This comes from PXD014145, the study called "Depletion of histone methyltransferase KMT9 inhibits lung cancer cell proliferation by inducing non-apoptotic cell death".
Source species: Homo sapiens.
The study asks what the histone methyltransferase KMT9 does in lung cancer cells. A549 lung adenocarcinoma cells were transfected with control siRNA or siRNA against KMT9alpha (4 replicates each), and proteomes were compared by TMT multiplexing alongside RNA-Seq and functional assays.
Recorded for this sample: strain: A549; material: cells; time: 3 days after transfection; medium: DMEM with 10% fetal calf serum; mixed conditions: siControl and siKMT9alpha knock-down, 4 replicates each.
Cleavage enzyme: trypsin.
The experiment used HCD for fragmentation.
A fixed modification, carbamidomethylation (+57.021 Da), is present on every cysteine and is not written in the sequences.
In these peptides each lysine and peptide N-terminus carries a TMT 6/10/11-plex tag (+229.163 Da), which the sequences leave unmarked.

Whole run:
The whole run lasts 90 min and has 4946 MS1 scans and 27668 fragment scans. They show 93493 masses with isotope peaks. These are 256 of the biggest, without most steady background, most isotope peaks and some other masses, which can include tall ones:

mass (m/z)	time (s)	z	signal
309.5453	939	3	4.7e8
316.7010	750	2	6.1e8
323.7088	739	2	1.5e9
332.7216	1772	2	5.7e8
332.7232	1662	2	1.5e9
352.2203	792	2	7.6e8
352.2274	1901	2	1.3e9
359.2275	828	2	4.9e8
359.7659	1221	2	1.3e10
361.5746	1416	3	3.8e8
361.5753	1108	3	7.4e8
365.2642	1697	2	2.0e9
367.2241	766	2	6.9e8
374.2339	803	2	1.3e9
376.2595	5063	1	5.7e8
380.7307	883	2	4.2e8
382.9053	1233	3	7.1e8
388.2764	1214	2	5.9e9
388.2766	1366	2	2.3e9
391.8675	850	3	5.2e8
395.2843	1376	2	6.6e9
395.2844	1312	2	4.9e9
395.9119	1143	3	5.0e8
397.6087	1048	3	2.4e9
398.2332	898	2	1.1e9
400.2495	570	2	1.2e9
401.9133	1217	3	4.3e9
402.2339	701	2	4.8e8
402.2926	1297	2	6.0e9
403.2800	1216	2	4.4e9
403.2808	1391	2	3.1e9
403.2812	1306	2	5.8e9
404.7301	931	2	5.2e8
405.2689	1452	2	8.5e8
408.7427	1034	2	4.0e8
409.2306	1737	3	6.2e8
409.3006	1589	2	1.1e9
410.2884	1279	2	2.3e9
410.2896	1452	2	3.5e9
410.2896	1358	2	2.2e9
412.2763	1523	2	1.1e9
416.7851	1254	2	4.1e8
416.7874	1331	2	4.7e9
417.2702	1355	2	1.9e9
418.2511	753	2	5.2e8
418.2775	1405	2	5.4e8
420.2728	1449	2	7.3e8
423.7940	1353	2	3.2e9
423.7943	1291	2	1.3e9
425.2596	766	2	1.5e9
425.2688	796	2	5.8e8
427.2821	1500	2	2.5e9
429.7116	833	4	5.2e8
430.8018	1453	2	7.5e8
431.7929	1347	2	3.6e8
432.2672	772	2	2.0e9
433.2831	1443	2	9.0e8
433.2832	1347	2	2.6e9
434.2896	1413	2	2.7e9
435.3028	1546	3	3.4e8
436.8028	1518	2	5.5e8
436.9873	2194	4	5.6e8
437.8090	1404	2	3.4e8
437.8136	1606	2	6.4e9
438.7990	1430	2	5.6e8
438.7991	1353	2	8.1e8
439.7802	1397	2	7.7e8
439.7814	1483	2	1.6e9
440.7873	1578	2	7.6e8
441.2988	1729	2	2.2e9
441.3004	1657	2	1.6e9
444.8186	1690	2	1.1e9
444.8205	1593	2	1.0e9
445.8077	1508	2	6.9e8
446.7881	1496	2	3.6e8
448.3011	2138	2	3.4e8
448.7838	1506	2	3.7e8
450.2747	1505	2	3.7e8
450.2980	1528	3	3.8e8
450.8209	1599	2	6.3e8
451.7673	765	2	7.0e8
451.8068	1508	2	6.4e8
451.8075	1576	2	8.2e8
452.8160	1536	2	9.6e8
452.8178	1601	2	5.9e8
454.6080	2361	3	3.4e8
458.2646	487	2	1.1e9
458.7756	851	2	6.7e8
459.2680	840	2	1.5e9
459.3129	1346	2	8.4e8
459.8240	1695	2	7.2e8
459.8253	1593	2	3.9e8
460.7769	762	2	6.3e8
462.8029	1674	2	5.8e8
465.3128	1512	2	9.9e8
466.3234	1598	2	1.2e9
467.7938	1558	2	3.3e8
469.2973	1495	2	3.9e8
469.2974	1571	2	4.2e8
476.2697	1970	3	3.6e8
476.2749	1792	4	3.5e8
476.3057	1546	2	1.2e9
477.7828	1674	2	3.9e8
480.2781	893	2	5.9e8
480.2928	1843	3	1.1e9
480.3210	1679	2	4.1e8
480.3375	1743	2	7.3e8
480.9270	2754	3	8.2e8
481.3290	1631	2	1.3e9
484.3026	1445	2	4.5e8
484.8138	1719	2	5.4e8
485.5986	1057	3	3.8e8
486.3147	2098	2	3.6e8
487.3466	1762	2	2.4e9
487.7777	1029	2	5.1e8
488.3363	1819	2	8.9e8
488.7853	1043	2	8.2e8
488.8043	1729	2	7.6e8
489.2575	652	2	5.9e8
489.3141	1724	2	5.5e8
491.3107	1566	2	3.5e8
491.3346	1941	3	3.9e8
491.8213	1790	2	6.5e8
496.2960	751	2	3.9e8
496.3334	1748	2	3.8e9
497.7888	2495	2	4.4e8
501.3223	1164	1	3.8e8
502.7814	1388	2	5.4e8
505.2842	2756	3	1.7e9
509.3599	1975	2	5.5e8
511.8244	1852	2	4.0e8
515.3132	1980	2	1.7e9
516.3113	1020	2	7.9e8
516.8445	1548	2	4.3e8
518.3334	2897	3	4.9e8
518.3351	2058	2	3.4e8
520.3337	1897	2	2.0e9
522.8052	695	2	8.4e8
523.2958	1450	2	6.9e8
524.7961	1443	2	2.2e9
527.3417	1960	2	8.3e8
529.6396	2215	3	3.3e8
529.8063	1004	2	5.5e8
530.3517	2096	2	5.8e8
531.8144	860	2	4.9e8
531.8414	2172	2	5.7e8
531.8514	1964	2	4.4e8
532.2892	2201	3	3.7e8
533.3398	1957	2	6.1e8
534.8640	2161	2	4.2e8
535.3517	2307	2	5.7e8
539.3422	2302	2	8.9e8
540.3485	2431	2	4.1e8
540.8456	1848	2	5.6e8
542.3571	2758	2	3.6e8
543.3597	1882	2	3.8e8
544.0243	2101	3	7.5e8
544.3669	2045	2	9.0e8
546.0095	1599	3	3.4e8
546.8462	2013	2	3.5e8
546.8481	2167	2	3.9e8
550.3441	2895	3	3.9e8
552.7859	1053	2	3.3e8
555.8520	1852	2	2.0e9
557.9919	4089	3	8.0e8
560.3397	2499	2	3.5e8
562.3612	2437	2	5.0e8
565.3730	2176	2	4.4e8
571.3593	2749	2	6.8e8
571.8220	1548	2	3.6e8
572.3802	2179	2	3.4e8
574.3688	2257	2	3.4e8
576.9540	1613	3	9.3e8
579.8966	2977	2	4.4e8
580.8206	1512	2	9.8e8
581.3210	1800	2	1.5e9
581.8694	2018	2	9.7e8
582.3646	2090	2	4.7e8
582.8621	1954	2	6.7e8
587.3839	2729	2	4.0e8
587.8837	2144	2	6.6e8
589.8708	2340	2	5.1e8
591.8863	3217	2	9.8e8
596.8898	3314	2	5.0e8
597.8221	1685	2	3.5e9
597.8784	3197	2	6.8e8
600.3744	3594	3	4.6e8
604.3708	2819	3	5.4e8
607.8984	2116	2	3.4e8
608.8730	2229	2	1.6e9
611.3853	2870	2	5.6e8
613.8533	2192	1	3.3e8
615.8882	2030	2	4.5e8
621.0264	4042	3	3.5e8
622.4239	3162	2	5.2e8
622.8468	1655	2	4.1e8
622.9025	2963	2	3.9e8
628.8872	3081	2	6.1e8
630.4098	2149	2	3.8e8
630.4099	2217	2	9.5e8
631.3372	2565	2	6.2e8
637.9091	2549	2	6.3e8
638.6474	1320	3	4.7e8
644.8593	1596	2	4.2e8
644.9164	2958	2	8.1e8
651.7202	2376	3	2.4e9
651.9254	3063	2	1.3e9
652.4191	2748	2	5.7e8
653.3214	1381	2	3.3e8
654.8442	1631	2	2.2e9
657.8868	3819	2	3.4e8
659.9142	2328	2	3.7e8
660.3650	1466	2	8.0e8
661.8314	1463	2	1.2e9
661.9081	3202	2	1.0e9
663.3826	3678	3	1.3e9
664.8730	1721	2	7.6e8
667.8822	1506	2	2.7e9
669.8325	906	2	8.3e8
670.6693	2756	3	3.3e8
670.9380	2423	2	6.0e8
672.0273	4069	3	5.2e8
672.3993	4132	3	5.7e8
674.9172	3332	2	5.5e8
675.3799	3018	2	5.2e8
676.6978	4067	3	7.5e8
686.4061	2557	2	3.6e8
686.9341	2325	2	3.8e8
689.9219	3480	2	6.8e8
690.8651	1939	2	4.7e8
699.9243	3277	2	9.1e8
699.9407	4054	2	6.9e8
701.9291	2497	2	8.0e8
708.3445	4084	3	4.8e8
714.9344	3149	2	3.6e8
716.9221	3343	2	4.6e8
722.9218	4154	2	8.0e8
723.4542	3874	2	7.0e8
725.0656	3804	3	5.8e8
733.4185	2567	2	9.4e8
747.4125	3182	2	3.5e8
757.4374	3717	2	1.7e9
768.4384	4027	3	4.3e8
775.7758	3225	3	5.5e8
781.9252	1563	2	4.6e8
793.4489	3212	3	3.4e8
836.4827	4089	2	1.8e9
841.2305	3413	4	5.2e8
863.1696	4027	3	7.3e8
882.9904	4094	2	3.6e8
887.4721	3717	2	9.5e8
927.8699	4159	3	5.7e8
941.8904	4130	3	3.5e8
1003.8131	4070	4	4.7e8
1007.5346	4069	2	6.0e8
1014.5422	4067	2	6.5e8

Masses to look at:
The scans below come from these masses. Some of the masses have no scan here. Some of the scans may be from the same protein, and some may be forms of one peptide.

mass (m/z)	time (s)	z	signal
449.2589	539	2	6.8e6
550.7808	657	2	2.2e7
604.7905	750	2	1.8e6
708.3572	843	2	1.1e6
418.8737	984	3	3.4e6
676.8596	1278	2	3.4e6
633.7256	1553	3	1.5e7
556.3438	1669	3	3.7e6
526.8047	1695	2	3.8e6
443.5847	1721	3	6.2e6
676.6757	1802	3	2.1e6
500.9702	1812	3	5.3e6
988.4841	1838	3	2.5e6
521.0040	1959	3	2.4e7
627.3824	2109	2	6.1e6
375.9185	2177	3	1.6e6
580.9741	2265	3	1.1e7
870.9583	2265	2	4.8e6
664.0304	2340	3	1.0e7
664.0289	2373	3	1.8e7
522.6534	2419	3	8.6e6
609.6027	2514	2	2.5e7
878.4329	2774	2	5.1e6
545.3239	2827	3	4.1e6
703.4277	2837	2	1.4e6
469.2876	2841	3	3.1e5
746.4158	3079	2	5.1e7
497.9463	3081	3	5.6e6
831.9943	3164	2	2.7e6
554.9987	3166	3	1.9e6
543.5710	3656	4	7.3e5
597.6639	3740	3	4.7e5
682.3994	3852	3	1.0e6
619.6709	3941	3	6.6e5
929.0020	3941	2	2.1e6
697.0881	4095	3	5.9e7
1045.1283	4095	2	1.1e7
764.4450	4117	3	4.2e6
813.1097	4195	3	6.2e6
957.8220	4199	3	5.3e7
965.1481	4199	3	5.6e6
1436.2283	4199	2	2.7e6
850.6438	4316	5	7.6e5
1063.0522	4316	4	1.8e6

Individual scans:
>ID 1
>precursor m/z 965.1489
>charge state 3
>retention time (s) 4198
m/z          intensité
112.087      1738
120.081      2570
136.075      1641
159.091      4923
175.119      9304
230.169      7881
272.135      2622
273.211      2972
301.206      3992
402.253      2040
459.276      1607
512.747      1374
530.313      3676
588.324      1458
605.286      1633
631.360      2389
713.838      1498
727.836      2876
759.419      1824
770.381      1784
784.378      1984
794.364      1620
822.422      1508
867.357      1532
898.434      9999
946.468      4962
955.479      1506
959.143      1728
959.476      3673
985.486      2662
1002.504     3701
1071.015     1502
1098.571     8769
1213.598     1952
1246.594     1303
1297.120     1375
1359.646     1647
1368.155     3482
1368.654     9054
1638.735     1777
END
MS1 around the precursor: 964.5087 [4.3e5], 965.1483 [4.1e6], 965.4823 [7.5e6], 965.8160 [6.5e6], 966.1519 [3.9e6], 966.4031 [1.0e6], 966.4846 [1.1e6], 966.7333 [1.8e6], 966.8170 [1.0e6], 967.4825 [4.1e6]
Call: unidentified

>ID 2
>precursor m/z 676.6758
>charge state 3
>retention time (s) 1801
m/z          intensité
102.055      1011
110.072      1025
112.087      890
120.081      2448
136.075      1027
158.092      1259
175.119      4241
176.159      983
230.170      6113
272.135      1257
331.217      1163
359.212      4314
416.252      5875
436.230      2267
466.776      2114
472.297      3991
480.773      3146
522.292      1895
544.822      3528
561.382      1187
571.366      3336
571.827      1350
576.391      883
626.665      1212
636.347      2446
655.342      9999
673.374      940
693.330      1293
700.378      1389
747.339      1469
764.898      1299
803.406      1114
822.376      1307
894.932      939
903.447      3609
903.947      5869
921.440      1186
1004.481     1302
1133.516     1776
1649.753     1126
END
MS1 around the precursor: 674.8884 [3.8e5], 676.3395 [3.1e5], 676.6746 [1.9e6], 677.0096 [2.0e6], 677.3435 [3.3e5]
Call: EKDEM(+15.99)VEQEFNR (0.99)
Labelled peaks:
175.119 → y1
436.230 → y3
693.330 → y5
822.376 → y6
921.440 → y7
359.212 → b1
416.252 → b3 2+
480.773 → b4 2+
158.092 → y1-NH3
272.135 → y2-NH3
1004.481 → y8-CH4SO
1133.516 → y9-CH4SO
331.217 → a1
655.342 → precursor-CH4SO 3+
102.055 → imm(E)
112.087 → imm(R-NH3)
120.081 → imm(F)
230.170 → whole tag

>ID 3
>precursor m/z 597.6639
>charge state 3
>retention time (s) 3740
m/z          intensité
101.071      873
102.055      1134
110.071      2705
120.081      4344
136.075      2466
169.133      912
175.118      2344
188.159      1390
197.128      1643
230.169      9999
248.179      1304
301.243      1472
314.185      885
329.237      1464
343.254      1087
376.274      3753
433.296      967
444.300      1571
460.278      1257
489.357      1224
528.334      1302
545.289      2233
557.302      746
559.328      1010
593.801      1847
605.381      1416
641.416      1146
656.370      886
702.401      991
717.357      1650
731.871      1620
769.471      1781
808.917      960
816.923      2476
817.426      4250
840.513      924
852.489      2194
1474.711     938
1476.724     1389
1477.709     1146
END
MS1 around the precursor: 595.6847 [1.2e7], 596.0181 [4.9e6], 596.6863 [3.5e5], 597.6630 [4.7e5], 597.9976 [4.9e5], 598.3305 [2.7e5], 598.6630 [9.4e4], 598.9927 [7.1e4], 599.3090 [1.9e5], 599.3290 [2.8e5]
Call: VMLESFIDTQK plus a sodium ion in place of a proton (+21.982 Da), site not determined (0.90)
Labelled peaks:
376.274 → y1
605.381 → y3
545.289 → y7 2+
731.871 → y10 2+
329.237 → b1
460.278 → b2
702.401 → b4
301.243 → a1
101.071 → imm(Q)
102.055 → imm(E)
120.081 → imm(F)
230.169 → whole tag

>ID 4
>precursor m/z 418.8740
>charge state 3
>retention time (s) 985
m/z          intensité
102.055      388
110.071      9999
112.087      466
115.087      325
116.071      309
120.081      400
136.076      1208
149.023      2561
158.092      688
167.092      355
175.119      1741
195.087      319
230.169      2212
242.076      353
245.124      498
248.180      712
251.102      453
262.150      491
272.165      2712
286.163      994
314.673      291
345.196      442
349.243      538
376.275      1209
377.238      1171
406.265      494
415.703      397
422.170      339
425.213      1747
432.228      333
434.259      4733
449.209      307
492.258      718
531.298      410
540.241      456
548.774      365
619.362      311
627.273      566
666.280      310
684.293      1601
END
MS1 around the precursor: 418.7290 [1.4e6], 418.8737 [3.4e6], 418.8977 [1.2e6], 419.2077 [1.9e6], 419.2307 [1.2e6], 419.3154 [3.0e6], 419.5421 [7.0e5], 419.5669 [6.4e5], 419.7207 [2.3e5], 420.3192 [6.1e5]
Call: FGHGSDYSR (0.99)
Labelled peaks:
175.119 → y1
262.150 → y2
425.213 → y3
540.241 → y4
627.273 → y5
684.293 → y6
377.238 → b1
434.259 → b2
286.163 → b3 2+
314.673 → b4 2+
415.703 → b6 2+
158.092 → y1-NH3
245.124 → y2-NH3
666.280 → y6-H2O
349.243 → a1
406.265 → a2
167.092 → GH-CO internal
195.087 → GH internal
251.102 → YS internal
110.071 → imm(H)
112.087 → imm(R-NH3)
120.081 → imm(F)
136.076 → imm(Y)
230.169 → whole tag

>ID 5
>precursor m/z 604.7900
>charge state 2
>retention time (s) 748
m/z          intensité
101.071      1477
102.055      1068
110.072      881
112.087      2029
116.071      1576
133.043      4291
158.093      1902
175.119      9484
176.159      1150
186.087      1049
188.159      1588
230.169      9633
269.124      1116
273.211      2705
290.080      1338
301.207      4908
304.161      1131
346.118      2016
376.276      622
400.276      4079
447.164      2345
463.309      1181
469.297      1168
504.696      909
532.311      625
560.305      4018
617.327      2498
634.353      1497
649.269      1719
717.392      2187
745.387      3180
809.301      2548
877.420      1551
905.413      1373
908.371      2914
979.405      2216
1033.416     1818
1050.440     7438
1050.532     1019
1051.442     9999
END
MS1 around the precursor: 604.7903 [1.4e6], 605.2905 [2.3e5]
Call: AVCGQCER (0.99)
Labelled peaks:
175.119 → y1
304.161 → y2
649.269 → y5
809.301 → y6
908.371 → y7
301.207 → b1
400.276 → b2
560.305 → b3
617.327 → b4
745.387 → b5
905.413 → b6
158.093 → y1-NH3
447.164 → y3-NH3
273.211 → a1
532.311 → a3
717.392 → a5
877.420 → a6
186.087 → GQ internal
290.080 → CE internal
346.118 → CGQ internal
101.071 → imm(Q)
102.055 → imm(E)
112.087 → imm(R-NH3)
133.043 → imm(C(cam))
230.169 → whole tag

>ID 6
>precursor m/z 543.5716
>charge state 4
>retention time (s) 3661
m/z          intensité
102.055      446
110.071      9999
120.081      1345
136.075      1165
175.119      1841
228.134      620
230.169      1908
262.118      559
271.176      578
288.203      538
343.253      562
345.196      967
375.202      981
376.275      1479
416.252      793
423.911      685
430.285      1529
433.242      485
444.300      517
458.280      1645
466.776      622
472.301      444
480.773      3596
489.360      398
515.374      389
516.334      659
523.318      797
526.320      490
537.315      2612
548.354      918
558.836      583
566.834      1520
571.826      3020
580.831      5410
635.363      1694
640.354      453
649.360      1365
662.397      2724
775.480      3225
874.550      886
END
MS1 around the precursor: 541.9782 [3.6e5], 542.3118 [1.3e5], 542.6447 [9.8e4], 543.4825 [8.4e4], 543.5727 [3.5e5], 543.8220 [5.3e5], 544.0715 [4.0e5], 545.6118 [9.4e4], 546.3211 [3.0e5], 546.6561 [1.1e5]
Call: DEKEISHVLNFLIR (0.99)
Labelled peaks:
175.119 → y1
288.203 → y2
548.354 → y4
662.397 → y5
775.480 → y6
874.550 → y7
345.196 → b1
416.252 → b3 2+
480.773 → b4 2+
537.315 → b5 2+
580.831 → b6 2+
649.360 → b7 2+
433.242 → b7 3+
271.176 → y2-NH3
571.826 → b6-H2O 2+
640.354 → b7-H2O 2+
228.134 → LN internal
262.118 → NF internal
375.202 → LNF internal
102.055 → imm(E)
110.071 → imm(H)
120.081 → imm(F)
230.169 → whole tag

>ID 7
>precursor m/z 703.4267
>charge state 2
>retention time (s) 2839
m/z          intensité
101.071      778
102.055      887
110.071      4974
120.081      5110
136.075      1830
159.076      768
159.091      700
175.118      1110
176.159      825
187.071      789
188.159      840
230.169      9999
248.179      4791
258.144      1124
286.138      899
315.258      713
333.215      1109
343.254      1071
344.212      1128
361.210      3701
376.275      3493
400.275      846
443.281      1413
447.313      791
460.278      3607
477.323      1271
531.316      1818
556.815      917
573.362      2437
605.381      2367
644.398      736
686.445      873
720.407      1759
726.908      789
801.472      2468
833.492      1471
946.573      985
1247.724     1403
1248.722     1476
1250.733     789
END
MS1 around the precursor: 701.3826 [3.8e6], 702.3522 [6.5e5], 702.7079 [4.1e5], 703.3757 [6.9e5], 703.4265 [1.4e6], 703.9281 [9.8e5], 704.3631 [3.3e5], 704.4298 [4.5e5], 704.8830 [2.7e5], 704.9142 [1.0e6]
Call: MVILDQTK (0.99)
Labelled peaks:
376.275 → y1
477.323 → y2
605.381 → y3
720.407 → y4
833.492 → y5
946.573 → y6
361.210 → b1
460.278 → b2
573.362 → b3
686.445 → b4
801.472 → b5
333.215 → a1
101.071 → imm(Q)
230.169 → whole tag

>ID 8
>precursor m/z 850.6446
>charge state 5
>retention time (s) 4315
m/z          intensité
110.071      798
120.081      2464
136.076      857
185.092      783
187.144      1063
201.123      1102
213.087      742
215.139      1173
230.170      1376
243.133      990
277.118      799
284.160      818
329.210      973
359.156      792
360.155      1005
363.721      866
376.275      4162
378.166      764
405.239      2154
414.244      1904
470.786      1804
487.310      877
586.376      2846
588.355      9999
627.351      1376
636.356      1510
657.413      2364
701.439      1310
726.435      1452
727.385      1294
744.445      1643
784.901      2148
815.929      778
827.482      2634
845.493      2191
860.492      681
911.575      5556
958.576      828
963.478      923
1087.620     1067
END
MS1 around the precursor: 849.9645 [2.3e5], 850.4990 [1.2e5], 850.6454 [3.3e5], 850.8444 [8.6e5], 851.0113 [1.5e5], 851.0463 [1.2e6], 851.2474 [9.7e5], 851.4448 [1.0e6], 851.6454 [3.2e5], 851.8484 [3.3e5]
Call: VASVASTLETTFETISTLSGVDLEN(+0.98)GTCSHPLIPDK (0.85)
Labelled peaks:
376.275 → y1
588.355 → y3
701.439 → y4
911.575 → y6
727.385 → y11 2+
784.901 → y12 2+
963.478 → y15 2+
487.310 → b3
586.376 → b4
657.413 → b5
744.445 → b6
845.493 → b7
958.576 → b8
1087.620 → b9
726.435 → b6-H2O
827.482 → b7-H2O
185.092 → PD-CO internal
187.144 → TL-CO internal
201.123 → IS internal
213.087 → PD internal
215.139 → TL internal
243.133 → LE internal
277.118 → FE internal
359.156 → SGVD internal
360.155 → TFE-H2O internal
378.166 → TFE internal
110.071 → imm(H)
120.081 → imm(F)
230.170 → whole tag

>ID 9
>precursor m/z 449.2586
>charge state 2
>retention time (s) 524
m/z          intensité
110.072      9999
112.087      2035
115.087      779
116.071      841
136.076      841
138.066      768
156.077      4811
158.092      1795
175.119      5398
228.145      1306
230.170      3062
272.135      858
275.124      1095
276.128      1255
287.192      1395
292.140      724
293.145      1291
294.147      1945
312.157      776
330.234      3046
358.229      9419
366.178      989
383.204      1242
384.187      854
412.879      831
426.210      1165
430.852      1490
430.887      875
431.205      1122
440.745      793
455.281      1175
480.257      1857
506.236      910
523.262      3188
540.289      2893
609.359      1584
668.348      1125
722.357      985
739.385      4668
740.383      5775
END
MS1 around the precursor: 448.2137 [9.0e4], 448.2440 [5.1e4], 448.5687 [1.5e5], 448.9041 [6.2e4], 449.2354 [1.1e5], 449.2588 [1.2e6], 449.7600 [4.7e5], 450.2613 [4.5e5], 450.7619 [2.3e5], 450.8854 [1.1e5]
Call: GAPPGNR (0.99)
Labelled peaks:
175.119 → y1
540.289 → y5
287.192 → b1
358.229 → b2
455.281 → b3
609.359 → b5
158.092 → y1-NH3
272.135 → y2-NH3
426.210 → y4-NH3
523.262 → y5-NH3
330.234 → a2
440.745 → precursor-NH3 2+
366.178 → PPGN internal
112.087 → imm(R-NH3)
230.170 → whole tag

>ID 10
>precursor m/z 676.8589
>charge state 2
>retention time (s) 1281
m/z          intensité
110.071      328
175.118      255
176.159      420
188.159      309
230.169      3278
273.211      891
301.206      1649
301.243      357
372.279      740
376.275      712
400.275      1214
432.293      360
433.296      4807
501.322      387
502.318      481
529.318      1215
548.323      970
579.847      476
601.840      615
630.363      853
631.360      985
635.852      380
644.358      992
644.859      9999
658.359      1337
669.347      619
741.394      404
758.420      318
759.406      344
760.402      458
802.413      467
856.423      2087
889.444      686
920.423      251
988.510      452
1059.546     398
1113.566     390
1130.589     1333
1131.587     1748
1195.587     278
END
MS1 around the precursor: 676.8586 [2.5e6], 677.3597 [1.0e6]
Call: AVEEM(+15.99)N(+0.98)GK (0.99)
Labelled peaks:
376.275 → y1
433.296 → y2
548.323 → y3
301.206 → b1
400.275 → b2
529.318 → b3
658.359 → b4
920.423 → b6
631.360 → y4-CH4SO
760.402 → y5-CH4SO
889.444 → y6-CH4SO
988.510 → y7-CH4SO
741.394 → b5-CH4SO
856.423 → b6-CH4SO
273.211 → a1
372.279 → a2
501.322 → a3
630.363 → a4
644.859 → precursor-CH4SO 2+
230.169 → whole tag

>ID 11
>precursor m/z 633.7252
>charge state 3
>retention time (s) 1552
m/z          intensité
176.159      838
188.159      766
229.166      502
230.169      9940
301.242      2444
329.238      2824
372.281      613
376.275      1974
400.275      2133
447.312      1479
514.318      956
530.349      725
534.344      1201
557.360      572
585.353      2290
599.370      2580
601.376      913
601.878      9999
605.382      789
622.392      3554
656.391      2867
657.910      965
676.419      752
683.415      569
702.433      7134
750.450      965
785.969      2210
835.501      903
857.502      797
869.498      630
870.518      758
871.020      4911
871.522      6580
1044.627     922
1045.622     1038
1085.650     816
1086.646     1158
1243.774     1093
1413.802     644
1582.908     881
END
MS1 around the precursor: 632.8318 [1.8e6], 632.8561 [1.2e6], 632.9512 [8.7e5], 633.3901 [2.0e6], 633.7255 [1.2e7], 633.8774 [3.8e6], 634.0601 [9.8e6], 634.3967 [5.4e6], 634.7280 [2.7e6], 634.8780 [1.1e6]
Call: VAGGAAPSKPASAK (0.99)
Labelled peaks:
376.275 → y1
447.312 → y2
534.344 → y3
605.382 → y4
702.433 → y5
530.349 → y6 2+
1243.774 → y8
622.392 → y8 2+
657.910 → y9 2+
750.450 → y12 2+
785.969 → y13 2+
329.238 → b1
400.275 → b2
514.318 → b4
585.353 → b5
656.391 → b6
599.370 → b9 2+
683.415 → b11 2+
301.242 → a1
372.281 → a2
557.360 → a5
230.169 → whole tag

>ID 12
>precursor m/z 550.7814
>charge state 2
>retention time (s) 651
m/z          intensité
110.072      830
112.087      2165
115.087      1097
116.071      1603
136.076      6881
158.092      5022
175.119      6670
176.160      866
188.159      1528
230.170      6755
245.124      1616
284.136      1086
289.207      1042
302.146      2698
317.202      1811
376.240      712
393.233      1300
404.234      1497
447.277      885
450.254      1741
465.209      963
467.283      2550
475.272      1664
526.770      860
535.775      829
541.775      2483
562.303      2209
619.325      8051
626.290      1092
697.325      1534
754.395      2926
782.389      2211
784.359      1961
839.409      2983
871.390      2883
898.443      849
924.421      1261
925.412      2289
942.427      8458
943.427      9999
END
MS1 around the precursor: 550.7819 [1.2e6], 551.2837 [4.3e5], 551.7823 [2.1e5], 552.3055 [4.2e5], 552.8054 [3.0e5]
Call: SSASGYGSR (0.99)
Labelled peaks:
175.119 → y1
626.290 → y6
697.325 → y7
784.359 → y8
317.202 → b1
404.234 → b2
475.272 → b3
562.303 → b4
619.325 → b5
782.389 → b6
839.409 → b7
158.092 → y1-NH3
245.124 → y2-NH3
302.146 → y3-NH3
465.209 → y4-NH3
289.207 → a1
376.240 → a2
447.277 → a3
754.395 → a6
541.775 → precursor-H2O 2+
112.087 → imm(R-NH3)
136.076 → imm(Y)
230.170 → whole tag

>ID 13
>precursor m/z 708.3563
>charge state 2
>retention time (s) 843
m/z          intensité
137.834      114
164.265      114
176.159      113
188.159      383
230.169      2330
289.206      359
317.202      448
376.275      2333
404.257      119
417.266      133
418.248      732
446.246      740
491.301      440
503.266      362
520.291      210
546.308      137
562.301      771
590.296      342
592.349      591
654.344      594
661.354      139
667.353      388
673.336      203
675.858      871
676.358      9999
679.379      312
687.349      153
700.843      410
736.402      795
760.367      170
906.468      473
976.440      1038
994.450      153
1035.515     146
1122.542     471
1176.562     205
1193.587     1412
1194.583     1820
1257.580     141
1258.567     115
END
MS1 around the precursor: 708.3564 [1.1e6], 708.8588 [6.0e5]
Call: SEGSM(+15.99)STDK (0.99)
Labelled peaks:
376.275 → y1
491.301 → y2
592.349 → y3
679.379 → y4
317.202 → b1
446.246 → b2
503.266 → b3
590.296 → b4
906.468 → y7-CH4SO
1035.515 → y8-CH4SO
673.336 → b5-CH4SO
760.367 → b6-CH4SO
976.440 → b8-CH4SO
289.206 → a1
418.248 → a2
562.301 → a4
676.358 → precursor-CH4SO 2+
230.169 → whole tag

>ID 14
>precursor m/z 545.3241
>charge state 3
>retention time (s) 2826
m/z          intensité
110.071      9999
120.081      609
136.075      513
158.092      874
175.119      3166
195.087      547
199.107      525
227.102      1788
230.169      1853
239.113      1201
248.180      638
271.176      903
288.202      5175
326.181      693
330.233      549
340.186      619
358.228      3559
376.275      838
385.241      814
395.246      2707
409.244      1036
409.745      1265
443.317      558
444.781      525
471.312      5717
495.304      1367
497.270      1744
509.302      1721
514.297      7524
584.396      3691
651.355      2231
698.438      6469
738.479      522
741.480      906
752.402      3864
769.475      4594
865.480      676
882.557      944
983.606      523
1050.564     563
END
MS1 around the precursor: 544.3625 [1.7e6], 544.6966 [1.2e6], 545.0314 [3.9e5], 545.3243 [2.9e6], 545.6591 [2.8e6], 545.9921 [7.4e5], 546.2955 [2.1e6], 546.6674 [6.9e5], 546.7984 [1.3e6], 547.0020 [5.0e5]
Call: QLLNAITHPEIR (0.99)
Labelled peaks:
175.119 → y1
288.202 → y2
514.297 → y4
651.355 → y5
326.181 → y5 2+
752.402 → y6
865.480 → y7
1050.564 → y9
358.228 → b1
471.312 → b2
584.396 → b3
698.438 → b4
769.475 → b5
882.557 → b6
983.606 → b7
158.092 → y1-NH3
271.176 → y2-NH3
497.270 → y4-NH3
330.233 → a1
443.317 → a2
741.480 → a5
199.107 → PE-CO internal
227.102 → PE internal
239.113 → TH internal
340.186 → PEI internal
110.071 → imm(H)
230.169 → whole tag

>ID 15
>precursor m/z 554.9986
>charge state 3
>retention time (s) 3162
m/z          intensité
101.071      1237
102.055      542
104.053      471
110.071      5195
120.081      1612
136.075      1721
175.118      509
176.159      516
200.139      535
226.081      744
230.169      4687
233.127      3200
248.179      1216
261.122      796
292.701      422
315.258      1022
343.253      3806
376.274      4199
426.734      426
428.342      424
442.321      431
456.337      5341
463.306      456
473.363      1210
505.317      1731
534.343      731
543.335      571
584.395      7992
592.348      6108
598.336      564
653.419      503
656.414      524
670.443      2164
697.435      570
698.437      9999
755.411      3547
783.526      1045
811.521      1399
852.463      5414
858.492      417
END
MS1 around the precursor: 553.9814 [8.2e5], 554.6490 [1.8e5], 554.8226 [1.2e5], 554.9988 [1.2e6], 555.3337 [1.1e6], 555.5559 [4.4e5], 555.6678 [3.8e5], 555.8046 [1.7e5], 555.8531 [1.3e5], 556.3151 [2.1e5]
Call: LLQNLPYSEK (0.99)
Labelled peaks:
376.274 → y1
505.317 → y2
592.348 → y3
755.411 → y4
852.463 → y5
426.734 → y5 2+
343.253 → b1
456.337 → b2
584.395 → b3
698.437 → b4
811.521 → b5
315.258 → a1
428.342 → a2
670.443 → a4
783.526 → a5
233.127 → PY-CO internal
261.122 → PY internal
101.071 → imm(Q)
102.055 → imm(E)
136.075 → imm(Y)
230.169 → whole tag

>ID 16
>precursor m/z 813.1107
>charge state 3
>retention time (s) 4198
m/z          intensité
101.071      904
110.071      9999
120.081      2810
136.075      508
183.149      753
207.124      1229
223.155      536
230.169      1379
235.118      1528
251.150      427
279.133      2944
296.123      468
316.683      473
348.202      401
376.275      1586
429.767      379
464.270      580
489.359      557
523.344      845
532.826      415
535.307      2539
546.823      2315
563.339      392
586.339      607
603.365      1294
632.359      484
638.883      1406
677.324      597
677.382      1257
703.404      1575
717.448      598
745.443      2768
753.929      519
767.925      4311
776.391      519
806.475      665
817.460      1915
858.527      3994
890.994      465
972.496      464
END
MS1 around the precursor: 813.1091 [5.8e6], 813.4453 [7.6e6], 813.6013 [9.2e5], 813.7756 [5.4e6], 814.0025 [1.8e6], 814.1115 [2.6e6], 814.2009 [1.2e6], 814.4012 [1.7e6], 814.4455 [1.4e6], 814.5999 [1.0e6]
Call: SFAPILPHLAEEVFQHIPY (0.99)
Labelled peaks:
279.133 → y2
464.270 → b2
535.307 → b3
632.359 → b4
745.443 → b5
858.527 → b6
546.823 → b8 2+
603.365 → b9 2+
638.883 → b10 2+
703.404 → b11 2+
767.925 → b12 2+
817.460 → b13 2+
890.994 → b14 2+
717.448 → a5
207.124 → PH-CO internal
223.155 → HL-CO internal
235.118 → PH internal
251.150 → HL internal
348.202 → LPH internal
677.324 → PHLAEE internal
101.071 → imm(Q)
110.071 → imm(H)
120.081 → imm(F)
136.075 → imm(Y)
230.169 → whole tag

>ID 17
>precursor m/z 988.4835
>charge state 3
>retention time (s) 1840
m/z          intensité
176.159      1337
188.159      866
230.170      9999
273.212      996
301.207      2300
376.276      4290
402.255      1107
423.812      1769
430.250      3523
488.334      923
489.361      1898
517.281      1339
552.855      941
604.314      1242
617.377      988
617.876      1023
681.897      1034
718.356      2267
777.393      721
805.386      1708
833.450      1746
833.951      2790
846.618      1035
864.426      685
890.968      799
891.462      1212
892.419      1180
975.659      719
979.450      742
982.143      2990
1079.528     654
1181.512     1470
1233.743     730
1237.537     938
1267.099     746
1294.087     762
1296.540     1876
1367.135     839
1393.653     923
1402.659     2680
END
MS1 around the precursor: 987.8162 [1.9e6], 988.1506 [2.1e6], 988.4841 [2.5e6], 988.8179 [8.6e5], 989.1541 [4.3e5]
Call: AESSNSSSSDDSSEEEEEKLK isolated at M+2 (0.99)
Labelled peaks:
376.276 → y1
489.361 → y2
846.618 → y3
423.812 → y3 2+
975.659 → y4
488.334 → y4 2+
552.855 → y5 2+
1233.743 → y6
617.377 → y6 2+
681.897 → y7 2+
833.450 → y10 2+
890.968 → y11 2+
301.207 → b1
430.250 → b2
517.281 → b3
604.314 → b4
718.356 → b5
805.386 → b6
892.419 → b7
979.450 → b8
1181.512 → b10
1296.540 → b11
273.212 → a1
402.255 → a2
777.393 → a6
864.426 → a7
982.143 → precursor-NH3 3+
230.170 → whole tag
617.876 → y6 2+ isotope
833.951 → y10 2+ isotope
891.462 → y11 2+ isotope

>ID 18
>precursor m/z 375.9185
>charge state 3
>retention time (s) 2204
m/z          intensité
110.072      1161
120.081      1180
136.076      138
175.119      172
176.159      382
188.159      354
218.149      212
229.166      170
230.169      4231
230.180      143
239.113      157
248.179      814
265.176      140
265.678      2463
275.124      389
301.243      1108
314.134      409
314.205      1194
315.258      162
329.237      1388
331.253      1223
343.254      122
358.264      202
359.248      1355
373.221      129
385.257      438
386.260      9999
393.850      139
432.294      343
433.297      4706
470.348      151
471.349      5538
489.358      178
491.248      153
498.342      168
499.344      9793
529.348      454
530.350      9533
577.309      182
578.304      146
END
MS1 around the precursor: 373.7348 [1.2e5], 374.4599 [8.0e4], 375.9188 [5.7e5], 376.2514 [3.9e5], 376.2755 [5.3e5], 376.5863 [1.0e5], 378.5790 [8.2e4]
Call: VGLPPGK (0.95)
Labelled peaks:
433.297 → y2
530.350 → y3
265.678 → y3 2+
314.205 → y4 2+
329.237 → b1
386.260 → b2
499.344 → b3
359.248 → y1-NH3
301.243 → a1
358.264 → a2
471.349 → a3
230.169 → whole tag

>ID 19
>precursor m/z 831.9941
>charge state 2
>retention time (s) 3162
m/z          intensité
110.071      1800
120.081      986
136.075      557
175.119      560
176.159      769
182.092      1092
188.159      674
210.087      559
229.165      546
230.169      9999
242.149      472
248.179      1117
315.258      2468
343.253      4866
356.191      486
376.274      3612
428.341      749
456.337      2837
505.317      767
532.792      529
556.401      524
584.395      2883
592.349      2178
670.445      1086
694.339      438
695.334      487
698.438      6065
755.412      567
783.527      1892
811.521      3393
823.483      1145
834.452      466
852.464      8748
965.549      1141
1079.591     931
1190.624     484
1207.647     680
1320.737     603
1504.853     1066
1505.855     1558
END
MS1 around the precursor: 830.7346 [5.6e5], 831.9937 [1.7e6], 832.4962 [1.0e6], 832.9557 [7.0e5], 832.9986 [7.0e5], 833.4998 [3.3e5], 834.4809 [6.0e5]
Same neutral mass as scan 15, at another charge and at about the same time. Recurring here: that scan's b3, b4, b5, y1, y2, y3, y4 and y5.
Call: LLQNLPYSEK (0.99)
Labelled peaks:
376.274 → y1
505.317 → y2
592.349 → y3
755.412 → y4
852.464 → y5
965.549 → y6
1079.591 → y7
1207.647 → y8
1320.737 → y9
343.253 → b1
456.337 → b2
584.395 → b3
698.438 → b4
811.521 → b5
834.452 → y5-H2O
1190.624 → y8-NH3
315.258 → a1
428.341 → a2
556.401 → a3
670.445 → a4
783.527 → a5
823.483 → precursor-NH3 2+
242.149 → LQ internal
356.191 → LQN internal
136.075 → imm(Y)
230.169 → whole tag

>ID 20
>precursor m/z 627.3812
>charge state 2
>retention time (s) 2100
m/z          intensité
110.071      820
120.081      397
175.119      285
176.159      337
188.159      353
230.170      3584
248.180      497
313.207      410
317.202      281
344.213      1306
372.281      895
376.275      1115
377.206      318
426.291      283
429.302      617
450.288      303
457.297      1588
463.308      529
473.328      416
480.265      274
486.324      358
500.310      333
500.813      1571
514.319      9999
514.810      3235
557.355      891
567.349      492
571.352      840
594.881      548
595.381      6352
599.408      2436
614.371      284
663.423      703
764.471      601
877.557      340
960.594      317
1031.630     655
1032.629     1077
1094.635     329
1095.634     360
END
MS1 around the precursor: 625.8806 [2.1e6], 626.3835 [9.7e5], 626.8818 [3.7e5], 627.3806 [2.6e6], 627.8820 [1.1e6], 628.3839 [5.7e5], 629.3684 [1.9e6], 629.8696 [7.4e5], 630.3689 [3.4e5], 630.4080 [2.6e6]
Call: M(+15.99)ITSLSK (0.85)
Labelled peaks:
376.275 → y1
463.308 → y2
663.423 → y4
764.471 → y5
877.557 → y6
377.206 → b1
426.291 → b2-CH4SO
614.371 → b4-CH4SO
595.381 → precursor-CH4SO 2+
230.170 → whole tag

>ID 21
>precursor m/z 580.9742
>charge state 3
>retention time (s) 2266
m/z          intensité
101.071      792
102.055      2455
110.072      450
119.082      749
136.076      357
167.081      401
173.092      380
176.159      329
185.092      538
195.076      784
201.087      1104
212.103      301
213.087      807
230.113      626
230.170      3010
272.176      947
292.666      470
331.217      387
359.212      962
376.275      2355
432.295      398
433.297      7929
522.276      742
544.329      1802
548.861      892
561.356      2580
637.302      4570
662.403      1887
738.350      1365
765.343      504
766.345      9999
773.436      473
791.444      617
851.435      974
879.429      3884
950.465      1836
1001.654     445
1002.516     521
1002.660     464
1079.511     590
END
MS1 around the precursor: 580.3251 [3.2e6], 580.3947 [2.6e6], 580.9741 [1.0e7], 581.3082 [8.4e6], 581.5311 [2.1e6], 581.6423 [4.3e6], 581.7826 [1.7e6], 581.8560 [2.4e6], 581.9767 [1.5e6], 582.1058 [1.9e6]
Call: EYDELAETQGK (0.99)
Labelled peaks:
376.275 → y1
433.297 → y2
561.356 → y3
662.403 → y4
791.444 → y5
359.212 → b1
522.276 → b2
637.302 → b3
766.345 → b4
879.429 → b5
950.465 → b6
1079.511 → b7
544.329 → y3-NH3
773.436 → y5-H2O
331.217 → a1
738.350 → a4
851.435 → a5
173.092 → AE-CO internal
201.087 → AE internal
212.103 → TQ-H2O internal
230.113 → TQ internal
101.071 → imm(Q)
102.055 → imm(E)
136.076 → imm(Y)
230.170 → whole tag

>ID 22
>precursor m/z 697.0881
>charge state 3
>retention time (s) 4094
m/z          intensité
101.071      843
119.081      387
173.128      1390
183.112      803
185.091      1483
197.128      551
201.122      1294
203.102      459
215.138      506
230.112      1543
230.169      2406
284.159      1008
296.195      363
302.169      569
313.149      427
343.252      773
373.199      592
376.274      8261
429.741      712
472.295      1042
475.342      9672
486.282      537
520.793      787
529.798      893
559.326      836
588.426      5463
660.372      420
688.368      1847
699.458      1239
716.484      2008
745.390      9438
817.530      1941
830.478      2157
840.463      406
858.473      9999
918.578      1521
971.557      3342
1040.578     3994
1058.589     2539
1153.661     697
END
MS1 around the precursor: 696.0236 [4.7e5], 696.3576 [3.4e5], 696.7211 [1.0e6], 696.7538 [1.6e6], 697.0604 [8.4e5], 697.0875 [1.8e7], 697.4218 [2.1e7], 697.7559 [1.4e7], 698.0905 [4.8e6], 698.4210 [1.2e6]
Call: IESEGLLSLTTQLVK (0.99)
Labelled peaks:
376.274 → y1
475.342 → y2
588.426 → y3
716.484 → y4
817.530 → y5
918.578 → y6
343.252 → b1
472.295 → b2
559.326 → b3
688.368 → b4
745.390 → b5
858.473 → b6
971.557 → b7
1058.589 → b8
699.458 → y4-NH3
840.463 → b6-H2O
1040.578 → b8-H2O
1153.661 → b9-H2O
660.372 → a4
830.478 → a6
173.128 → LS-CO internal
183.112 → LS-H2O internal
185.091 → TT-H2O internal
197.128 → LT-H2O internal
201.122 → LS internal
203.102 → TT internal
215.138 → LT internal
230.112 → TQ internal
284.159 → SLT-H2O internal
302.169 → SLT internal
101.071 → imm(Q)
230.169 → whole tag

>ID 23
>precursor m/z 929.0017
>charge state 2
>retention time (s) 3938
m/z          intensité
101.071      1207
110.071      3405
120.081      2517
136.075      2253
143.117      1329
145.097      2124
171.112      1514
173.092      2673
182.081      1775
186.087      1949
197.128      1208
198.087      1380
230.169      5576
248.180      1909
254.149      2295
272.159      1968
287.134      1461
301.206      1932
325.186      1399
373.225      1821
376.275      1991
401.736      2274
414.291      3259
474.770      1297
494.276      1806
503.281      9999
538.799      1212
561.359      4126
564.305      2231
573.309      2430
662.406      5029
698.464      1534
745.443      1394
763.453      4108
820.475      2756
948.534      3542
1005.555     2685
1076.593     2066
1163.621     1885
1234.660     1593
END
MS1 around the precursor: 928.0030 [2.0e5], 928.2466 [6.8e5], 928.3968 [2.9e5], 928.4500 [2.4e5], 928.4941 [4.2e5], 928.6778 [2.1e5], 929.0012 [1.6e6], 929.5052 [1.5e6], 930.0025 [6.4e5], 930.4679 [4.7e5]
Call: AIFTTGQGASAVGLTAY (0.99)
Labelled peaks:
182.081 → y1
301.206 → b1
414.291 → b2
561.359 → b3
662.406 → b4
763.453 → b5
820.475 → b6
948.534 → b7
1005.555 → b8
1076.593 → b9
1163.621 → b10
1234.660 → b11
745.443 → b5-H2O
143.117 → AV-CO internal
145.097 → TA-CO internal
171.112 → AV internal
173.092 → TA internal
186.087 → GQ internal
254.149 → GLT-H2O internal
272.159 → GLT internal
287.134 → TGQ internal
101.071 → imm(Q)
120.081 → imm(F)
136.075 → imm(Y)
230.169 → whole tag

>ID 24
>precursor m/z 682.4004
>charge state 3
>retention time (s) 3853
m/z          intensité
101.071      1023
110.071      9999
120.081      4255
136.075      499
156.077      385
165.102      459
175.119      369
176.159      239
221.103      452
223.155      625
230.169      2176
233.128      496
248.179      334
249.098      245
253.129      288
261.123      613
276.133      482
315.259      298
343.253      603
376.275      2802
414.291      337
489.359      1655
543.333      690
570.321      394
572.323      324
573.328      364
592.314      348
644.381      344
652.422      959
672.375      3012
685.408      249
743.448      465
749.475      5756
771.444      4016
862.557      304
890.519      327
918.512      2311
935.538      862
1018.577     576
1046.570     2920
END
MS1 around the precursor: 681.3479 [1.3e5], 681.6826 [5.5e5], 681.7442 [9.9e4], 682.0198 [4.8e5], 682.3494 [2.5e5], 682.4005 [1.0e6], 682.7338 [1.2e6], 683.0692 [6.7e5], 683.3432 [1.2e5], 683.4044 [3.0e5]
Call: LAEEVFQHIPYIK (0.99)
Labelled peaks:
376.275 → y1
489.359 → y2
652.422 → y3
749.475 → y4
862.557 → y5
343.253 → b1
414.291 → b2
543.333 → b3
672.375 → b4
771.444 → b5
918.512 → b6
1046.570 → b7
592.314 → b8 2+
315.259 → a1
644.381 → a4
743.448 → a5
890.519 → a6
1018.577 → a7
233.128 → PY-CO internal
261.123 → PY internal
276.133 → FQ internal
101.071 → imm(Q)
110.071 → imm(H)
120.081 → imm(F)
136.075 → imm(Y)
230.169 → whole tag

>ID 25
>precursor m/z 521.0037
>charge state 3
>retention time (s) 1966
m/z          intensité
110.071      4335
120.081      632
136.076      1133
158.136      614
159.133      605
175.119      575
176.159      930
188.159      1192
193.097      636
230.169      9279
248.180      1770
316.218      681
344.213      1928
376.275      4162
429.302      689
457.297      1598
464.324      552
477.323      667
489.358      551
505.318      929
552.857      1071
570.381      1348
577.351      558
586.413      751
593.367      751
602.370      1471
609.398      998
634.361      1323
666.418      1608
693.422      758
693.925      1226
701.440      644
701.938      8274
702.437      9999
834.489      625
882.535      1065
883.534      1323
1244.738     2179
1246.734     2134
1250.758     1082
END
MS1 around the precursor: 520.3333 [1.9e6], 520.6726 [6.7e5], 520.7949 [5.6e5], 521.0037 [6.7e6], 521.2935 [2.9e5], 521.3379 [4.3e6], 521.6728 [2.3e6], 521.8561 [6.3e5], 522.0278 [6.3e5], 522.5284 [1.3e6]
Call: NLLKEEK (0.99)
Labelled peaks:
376.275 → y1
505.318 → y2
634.361 → y3
552.857 → y5 2+
609.398 → y6 2+
344.213 → b1
457.297 → b2
570.381 → b3
464.324 → b4 2+
593.367 → b6 2+
316.218 → a1
429.302 → a2
230.169 → whole tag

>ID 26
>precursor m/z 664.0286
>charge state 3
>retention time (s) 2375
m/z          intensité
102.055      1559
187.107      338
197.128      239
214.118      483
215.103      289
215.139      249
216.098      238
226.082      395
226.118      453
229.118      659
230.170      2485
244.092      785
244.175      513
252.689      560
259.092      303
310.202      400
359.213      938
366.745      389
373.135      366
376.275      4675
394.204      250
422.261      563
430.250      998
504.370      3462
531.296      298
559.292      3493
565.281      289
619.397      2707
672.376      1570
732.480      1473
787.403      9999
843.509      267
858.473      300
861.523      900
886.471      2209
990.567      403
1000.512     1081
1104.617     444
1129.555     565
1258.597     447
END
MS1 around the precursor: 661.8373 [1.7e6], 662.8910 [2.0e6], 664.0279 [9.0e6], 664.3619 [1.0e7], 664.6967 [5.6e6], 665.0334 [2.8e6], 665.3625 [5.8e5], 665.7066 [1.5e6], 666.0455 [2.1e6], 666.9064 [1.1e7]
Call: MPEWIGGESELRK (0.35)
Labelled peaks:
376.275 → y1
861.523 → y5
990.567 → y6
1104.617 → y8
886.471 → b5
1000.512 → b7
1129.555 → b8
422.261 → y5-H2O 2+
858.473 → a5
226.082 → GGE-H2O internal
244.092 → GGE internal
102.055 → imm(E)
230.170 → whole tag

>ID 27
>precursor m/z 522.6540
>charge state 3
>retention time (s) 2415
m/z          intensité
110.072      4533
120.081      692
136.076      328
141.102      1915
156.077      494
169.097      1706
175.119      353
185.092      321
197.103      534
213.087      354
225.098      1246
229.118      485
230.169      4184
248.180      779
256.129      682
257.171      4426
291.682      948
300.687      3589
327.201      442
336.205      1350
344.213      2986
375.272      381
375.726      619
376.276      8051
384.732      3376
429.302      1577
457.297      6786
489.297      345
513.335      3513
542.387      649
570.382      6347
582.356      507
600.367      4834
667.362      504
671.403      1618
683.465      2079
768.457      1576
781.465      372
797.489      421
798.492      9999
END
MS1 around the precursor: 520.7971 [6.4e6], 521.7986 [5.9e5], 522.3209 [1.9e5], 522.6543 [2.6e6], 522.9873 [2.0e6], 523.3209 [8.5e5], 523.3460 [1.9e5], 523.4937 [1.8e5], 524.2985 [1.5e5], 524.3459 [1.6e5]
Call: NLLLDPASHK (0.99)
Labelled peaks:
376.276 → y1
513.335 → y2
257.171 → y2 2+
600.367 → y3
300.687 → y3 2+
671.403 → y4
336.205 → y4 2+
768.457 → y5
384.732 → y5 2+
344.213 → b1
457.297 → b2
570.382 → b3
683.465 → b4
798.492 → b5
582.356 → y3-H2O
291.682 → y3-H2O 2+
327.201 → y4-H2O 2+
375.726 → y5-H2O 2+
781.465 → b5-NH3
429.302 → a2
542.387 → a3
141.102 → PA-CO internal
169.097 → PA internal
185.092 → DP-CO internal
197.103 → SH-CO internal
213.087 → DP internal
225.098 → SH internal
229.118 → LD internal
256.129 → PAS internal
110.072 → imm(H)
230.169 → whole tag

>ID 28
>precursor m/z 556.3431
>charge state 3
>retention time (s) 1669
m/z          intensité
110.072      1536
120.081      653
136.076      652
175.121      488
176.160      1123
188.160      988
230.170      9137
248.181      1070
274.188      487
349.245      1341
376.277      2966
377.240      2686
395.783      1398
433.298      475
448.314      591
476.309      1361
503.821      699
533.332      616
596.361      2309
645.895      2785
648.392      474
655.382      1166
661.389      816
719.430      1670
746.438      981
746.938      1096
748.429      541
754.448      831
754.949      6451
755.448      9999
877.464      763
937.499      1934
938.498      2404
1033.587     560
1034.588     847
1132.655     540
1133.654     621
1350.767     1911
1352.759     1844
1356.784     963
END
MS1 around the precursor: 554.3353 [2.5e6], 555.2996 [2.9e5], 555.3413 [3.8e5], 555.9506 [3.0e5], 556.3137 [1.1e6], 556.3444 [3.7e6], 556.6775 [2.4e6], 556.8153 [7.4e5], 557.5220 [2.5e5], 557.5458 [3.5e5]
Call: FVGQSEGKK (0.98)
Labelled peaks:
376.277 → y1
395.783 → y3 2+
503.821 → y5 2+
596.361 → y7 2+
645.895 → y8 2+
377.240 → b1
476.309 → b2
533.332 → b3
661.389 → b4
748.429 → b5
877.464 → b6
349.245 → a1
448.314 → a2
120.081 → imm(F)
230.170 → whole tag

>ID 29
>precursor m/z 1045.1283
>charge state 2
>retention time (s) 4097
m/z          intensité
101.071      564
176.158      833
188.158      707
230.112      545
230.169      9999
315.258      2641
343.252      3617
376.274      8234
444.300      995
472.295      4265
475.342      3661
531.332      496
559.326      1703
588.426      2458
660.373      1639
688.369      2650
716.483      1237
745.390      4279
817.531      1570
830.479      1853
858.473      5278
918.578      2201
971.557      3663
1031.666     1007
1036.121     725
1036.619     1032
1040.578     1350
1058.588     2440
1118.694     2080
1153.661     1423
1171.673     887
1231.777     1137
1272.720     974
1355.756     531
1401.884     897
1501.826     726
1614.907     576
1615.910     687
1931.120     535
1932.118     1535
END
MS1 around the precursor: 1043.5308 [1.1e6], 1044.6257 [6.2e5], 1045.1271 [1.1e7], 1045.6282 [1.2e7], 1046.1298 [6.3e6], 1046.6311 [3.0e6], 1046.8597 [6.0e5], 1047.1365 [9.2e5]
Same neutral mass as scan 22, in a different charge state and at about the same time. Recurring here: scan 22's b7, b8, y1, y2, y3, y4, y5 and y6.
Call: IESEGLLSLTTQLVK (0.99)
Labelled peaks:
376.274 → y1
475.342 → y2
588.426 → y3
716.483 → y4
817.531 → y5
918.578 → y6
1031.666 → y7
1118.694 → y8
1231.777 → y9
1401.884 → y11
343.252 → b1
472.295 → b2
559.326 → b3
688.369 → b4
745.390 → b5
858.473 → b6
971.557 → b7
1058.588 → b8
1171.673 → b9
1272.720 → b10
1501.826 → b12
1614.907 → b13
1040.578 → b8-H2O
1153.661 → b9-H2O
1355.756 → b11-H2O
315.258 → a1
444.300 → a2
531.332 → a3
660.373 → a4
830.479 → a6
1036.121 → precursor-H2O 2+
1036.619 → precursor-NH3 2+
230.112 → TQ internal
101.071 → imm(Q)
230.169 → whole tag
1615.910 → b13 isotope

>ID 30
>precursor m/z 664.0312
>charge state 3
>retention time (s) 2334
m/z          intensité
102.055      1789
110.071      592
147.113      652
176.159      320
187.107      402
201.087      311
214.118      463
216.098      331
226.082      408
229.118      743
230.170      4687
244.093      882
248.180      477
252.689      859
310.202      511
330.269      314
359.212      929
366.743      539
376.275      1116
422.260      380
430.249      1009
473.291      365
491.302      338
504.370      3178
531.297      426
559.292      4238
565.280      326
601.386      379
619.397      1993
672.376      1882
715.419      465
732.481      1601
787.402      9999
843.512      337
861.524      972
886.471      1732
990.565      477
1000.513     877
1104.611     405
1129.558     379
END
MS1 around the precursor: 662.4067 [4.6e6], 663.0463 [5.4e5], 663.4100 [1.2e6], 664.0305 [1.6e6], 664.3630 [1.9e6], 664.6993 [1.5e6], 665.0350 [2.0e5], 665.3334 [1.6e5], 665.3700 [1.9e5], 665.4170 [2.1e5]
Call: MPEWIGGESELRK (0.50)
Labelled peaks:
376.275 → y1
861.524 → y5
990.565 → y6
1104.611 → y8
886.471 → b5
1000.513 → b7
1129.558 → b8
843.512 → y5-H2O
422.260 → y5-H2O 2+
102.055 → imm(E)
230.170 → whole tag

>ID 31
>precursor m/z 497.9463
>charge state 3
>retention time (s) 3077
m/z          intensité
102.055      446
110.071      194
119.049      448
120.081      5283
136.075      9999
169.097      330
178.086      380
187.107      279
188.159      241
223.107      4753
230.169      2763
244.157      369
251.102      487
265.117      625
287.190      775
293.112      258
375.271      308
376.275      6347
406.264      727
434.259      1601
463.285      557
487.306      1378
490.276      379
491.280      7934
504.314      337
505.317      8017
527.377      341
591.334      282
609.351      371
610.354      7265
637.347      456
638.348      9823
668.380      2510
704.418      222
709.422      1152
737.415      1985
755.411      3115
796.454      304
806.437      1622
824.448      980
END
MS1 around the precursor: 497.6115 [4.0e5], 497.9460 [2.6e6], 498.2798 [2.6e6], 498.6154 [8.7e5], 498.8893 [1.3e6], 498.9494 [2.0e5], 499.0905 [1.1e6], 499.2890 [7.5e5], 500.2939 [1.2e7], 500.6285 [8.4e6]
Call: GFGFVSYEK (0.99)
Labelled peaks:
376.275 → y1
505.317 → y2
668.380 → y3
755.411 → y4
287.190 → b1
434.259 → b2
491.280 → b3
638.348 → b4
737.415 → b5
824.448 → b6
487.306 → y2-H2O
244.157 → y2-H2O 2+
806.437 → b6-H2O
406.264 → a2
463.285 → a3
610.354 → a4
709.422 → a5
796.454 → a6
169.097 → VS-H2O internal
187.107 → VS internal
223.107 → SY-CO internal
251.102 → SY internal
265.117 → YE-CO internal
293.112 → YE internal
102.055 → imm(E)
120.081 → imm(F)
136.075 → imm(Y)
230.169 → whole tag

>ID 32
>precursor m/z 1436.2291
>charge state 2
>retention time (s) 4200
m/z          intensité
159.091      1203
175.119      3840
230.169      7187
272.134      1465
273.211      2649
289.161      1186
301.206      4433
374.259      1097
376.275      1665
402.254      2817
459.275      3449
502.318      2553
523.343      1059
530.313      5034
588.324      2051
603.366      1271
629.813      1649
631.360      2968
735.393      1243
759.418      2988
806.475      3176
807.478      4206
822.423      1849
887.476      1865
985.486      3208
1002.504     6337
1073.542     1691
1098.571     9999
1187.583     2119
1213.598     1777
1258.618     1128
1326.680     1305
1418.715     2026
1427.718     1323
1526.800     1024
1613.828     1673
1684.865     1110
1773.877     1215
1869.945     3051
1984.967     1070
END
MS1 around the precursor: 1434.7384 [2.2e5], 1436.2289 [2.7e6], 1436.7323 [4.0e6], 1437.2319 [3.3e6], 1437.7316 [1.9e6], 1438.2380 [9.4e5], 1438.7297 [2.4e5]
Call: ATGATQQDANASSLLDIYSFWLNR (0.99)
Labelled peaks:
175.119 → y1
289.161 → y2
588.324 → y4
735.393 → y5
822.423 → y6
985.486 → y7
1098.571 → y8
1213.598 → y9
1326.680 → y10
1526.800 → y12
1613.828 → y13
1684.865 → y14
1869.945 → y16
1984.967 → y17
301.206 → b1
402.254 → b2
459.275 → b3
530.313 → b4
631.360 → b5
759.418 → b6
887.476 → b7
1002.504 → b8
1073.542 → b9
1187.583 → b10
1258.618 → b11
1773.877 → b16
272.134 → y2-NH3
273.211 → a1
374.259 → a2
502.318 → a4
603.366 → a5
1427.718 → precursor-NH3 2+
159.091 → imm(W)
230.169 → whole tag

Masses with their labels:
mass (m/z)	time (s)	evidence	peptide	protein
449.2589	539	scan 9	GAPPGNR	SLTM
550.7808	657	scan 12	SSASGYGSR	SLTM
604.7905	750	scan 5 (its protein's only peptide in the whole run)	AVCGQCER	SIVA1 (rests on one peptide)
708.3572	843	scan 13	SEGSM(+15.99)STDK	SLTM
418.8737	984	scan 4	FGHGSDYSR	SLTM
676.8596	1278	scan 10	AVEEM(+15.99)N(+0.98)GK	PABPC4
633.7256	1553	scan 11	VAGGAAPSKPASAK	NOLC1
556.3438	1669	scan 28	FVGQSEGKK	SLTM
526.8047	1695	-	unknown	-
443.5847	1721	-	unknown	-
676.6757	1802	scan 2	EKDEM(+15.99)VEQEFNR	KDM1A
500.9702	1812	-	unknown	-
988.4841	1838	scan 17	AESSNSSSSDDSSEEEEEKLK isolated at M+2	NOLC1
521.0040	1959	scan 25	NLLKEEK	IARS2 (or a close relative)
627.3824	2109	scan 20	M(+15.99)ITSLSK	MCM2
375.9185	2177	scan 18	VGLPPGK	NOLC1
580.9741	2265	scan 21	EYDELAETQGK	KDM1A
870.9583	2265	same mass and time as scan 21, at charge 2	EYDELAETQGK	KDM1A
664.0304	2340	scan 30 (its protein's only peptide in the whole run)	MPEWIGGESELRK (only a guess)	JOSD1, if the peptide is right (rests on one peptide)
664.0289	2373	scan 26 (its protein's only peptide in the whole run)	MPEWIGGESELRK (only a guess)	JOSD1, if the peptide is right (rests on one peptide)
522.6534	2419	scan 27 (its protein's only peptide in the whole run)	NLLLDPASHK	MAP1S (rests on one peptide)
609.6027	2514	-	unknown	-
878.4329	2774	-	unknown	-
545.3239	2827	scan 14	QLLNAITHPEIR	DCAKD
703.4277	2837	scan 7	MVILDQTK	SLTM
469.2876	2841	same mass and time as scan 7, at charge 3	MVILDQTK	SLTM
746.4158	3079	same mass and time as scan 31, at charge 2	GFGFVSYEK	PABPC4
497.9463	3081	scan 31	GFGFVSYEK	PABPC4
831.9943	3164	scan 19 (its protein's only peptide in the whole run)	LLQNLPYSEK	SMC5 (rests on one peptide)
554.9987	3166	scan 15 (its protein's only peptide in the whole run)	LLQNLPYSEK	SMC5 (rests on one peptide)
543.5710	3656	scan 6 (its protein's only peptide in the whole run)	DEKEISHVLNFLIR	UTP15 (rests on one peptide)
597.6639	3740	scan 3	VMLESFIDTQK with a sodium ion in place of a proton (+21.982 Da); the site is not settled	MCM2
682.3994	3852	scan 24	LAEEVFQHIPYIK	IARS2
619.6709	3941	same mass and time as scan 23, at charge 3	AIFTTGQGASAVGLTAY	MCM2
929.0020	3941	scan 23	AIFTTGQGASAVGLTAY	MCM2
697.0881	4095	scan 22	IESEGLLSLTTQLVK	MRPS27
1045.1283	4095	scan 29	IESEGLLSLTTQLVK	MRPS27
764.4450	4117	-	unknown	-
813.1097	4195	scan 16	SFAPILPHLAEEVFQHIPY	IARS2
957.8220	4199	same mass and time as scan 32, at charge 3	ATGATQQDANASSLLDIYSFWLNR	a variant or close relative of NOLC1
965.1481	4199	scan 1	unknown	-
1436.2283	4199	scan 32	ATGATQQDANASSLLDIYSFWLNR	a variant or close relative of NOLC1
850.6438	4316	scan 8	VASVASTLETTFETISTLSGVDLEN(+0.98)GTCSHPLIPDK	IARS2
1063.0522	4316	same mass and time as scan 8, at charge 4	VASVASTLETTFETISTLSGVDLEN(+0.98)GTCSHPLIPDK	IARS2

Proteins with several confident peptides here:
- Scans 2 and 21: 2 peptides of Lysine-specific histone demethylase 1A (KDM1A, O60341). These scans cover residues 373-384 and 493-503 of its 852 residues.
- Scans 3, 20 and 23: 3 peptides of DNA replication licensing factor MCM2 (MCM2, P49736). These scans cover residues 463-469, 543-559 and 797-807 of its 904 residues.
- Scans 4, 7, 9, 12, 13 and 28: 6 peptides of SAFB-like transcription modulator (SLTM, Q9NWH9). These scans cover residues 557-564, 755-763, 796-804, 885-893 and 915-930 of its 1034 residues.
- Scans 8, 16, 24 and 25: 4 peptides of Isoleucine--tRNA ligase, mitochondrial (IARS2, Q9NSE4). These scans cover residues 337-372, 452-458 and 833-853 of its 1012 residues. 1 of the peptides could also come from a close relative.
- Scans 10 and 31: 2 peptides of Polyadenylate-binding protein 4 (PABPC4, Q13310). These scans cover residues 232-240 and 247-254 of its 644 residues.
- Scans 11, 17, 18 and 32: 4 peptides of Nucleolar and coiled-body phosphoprotein 1 (NOLC1, Q14978) or of its close relatives.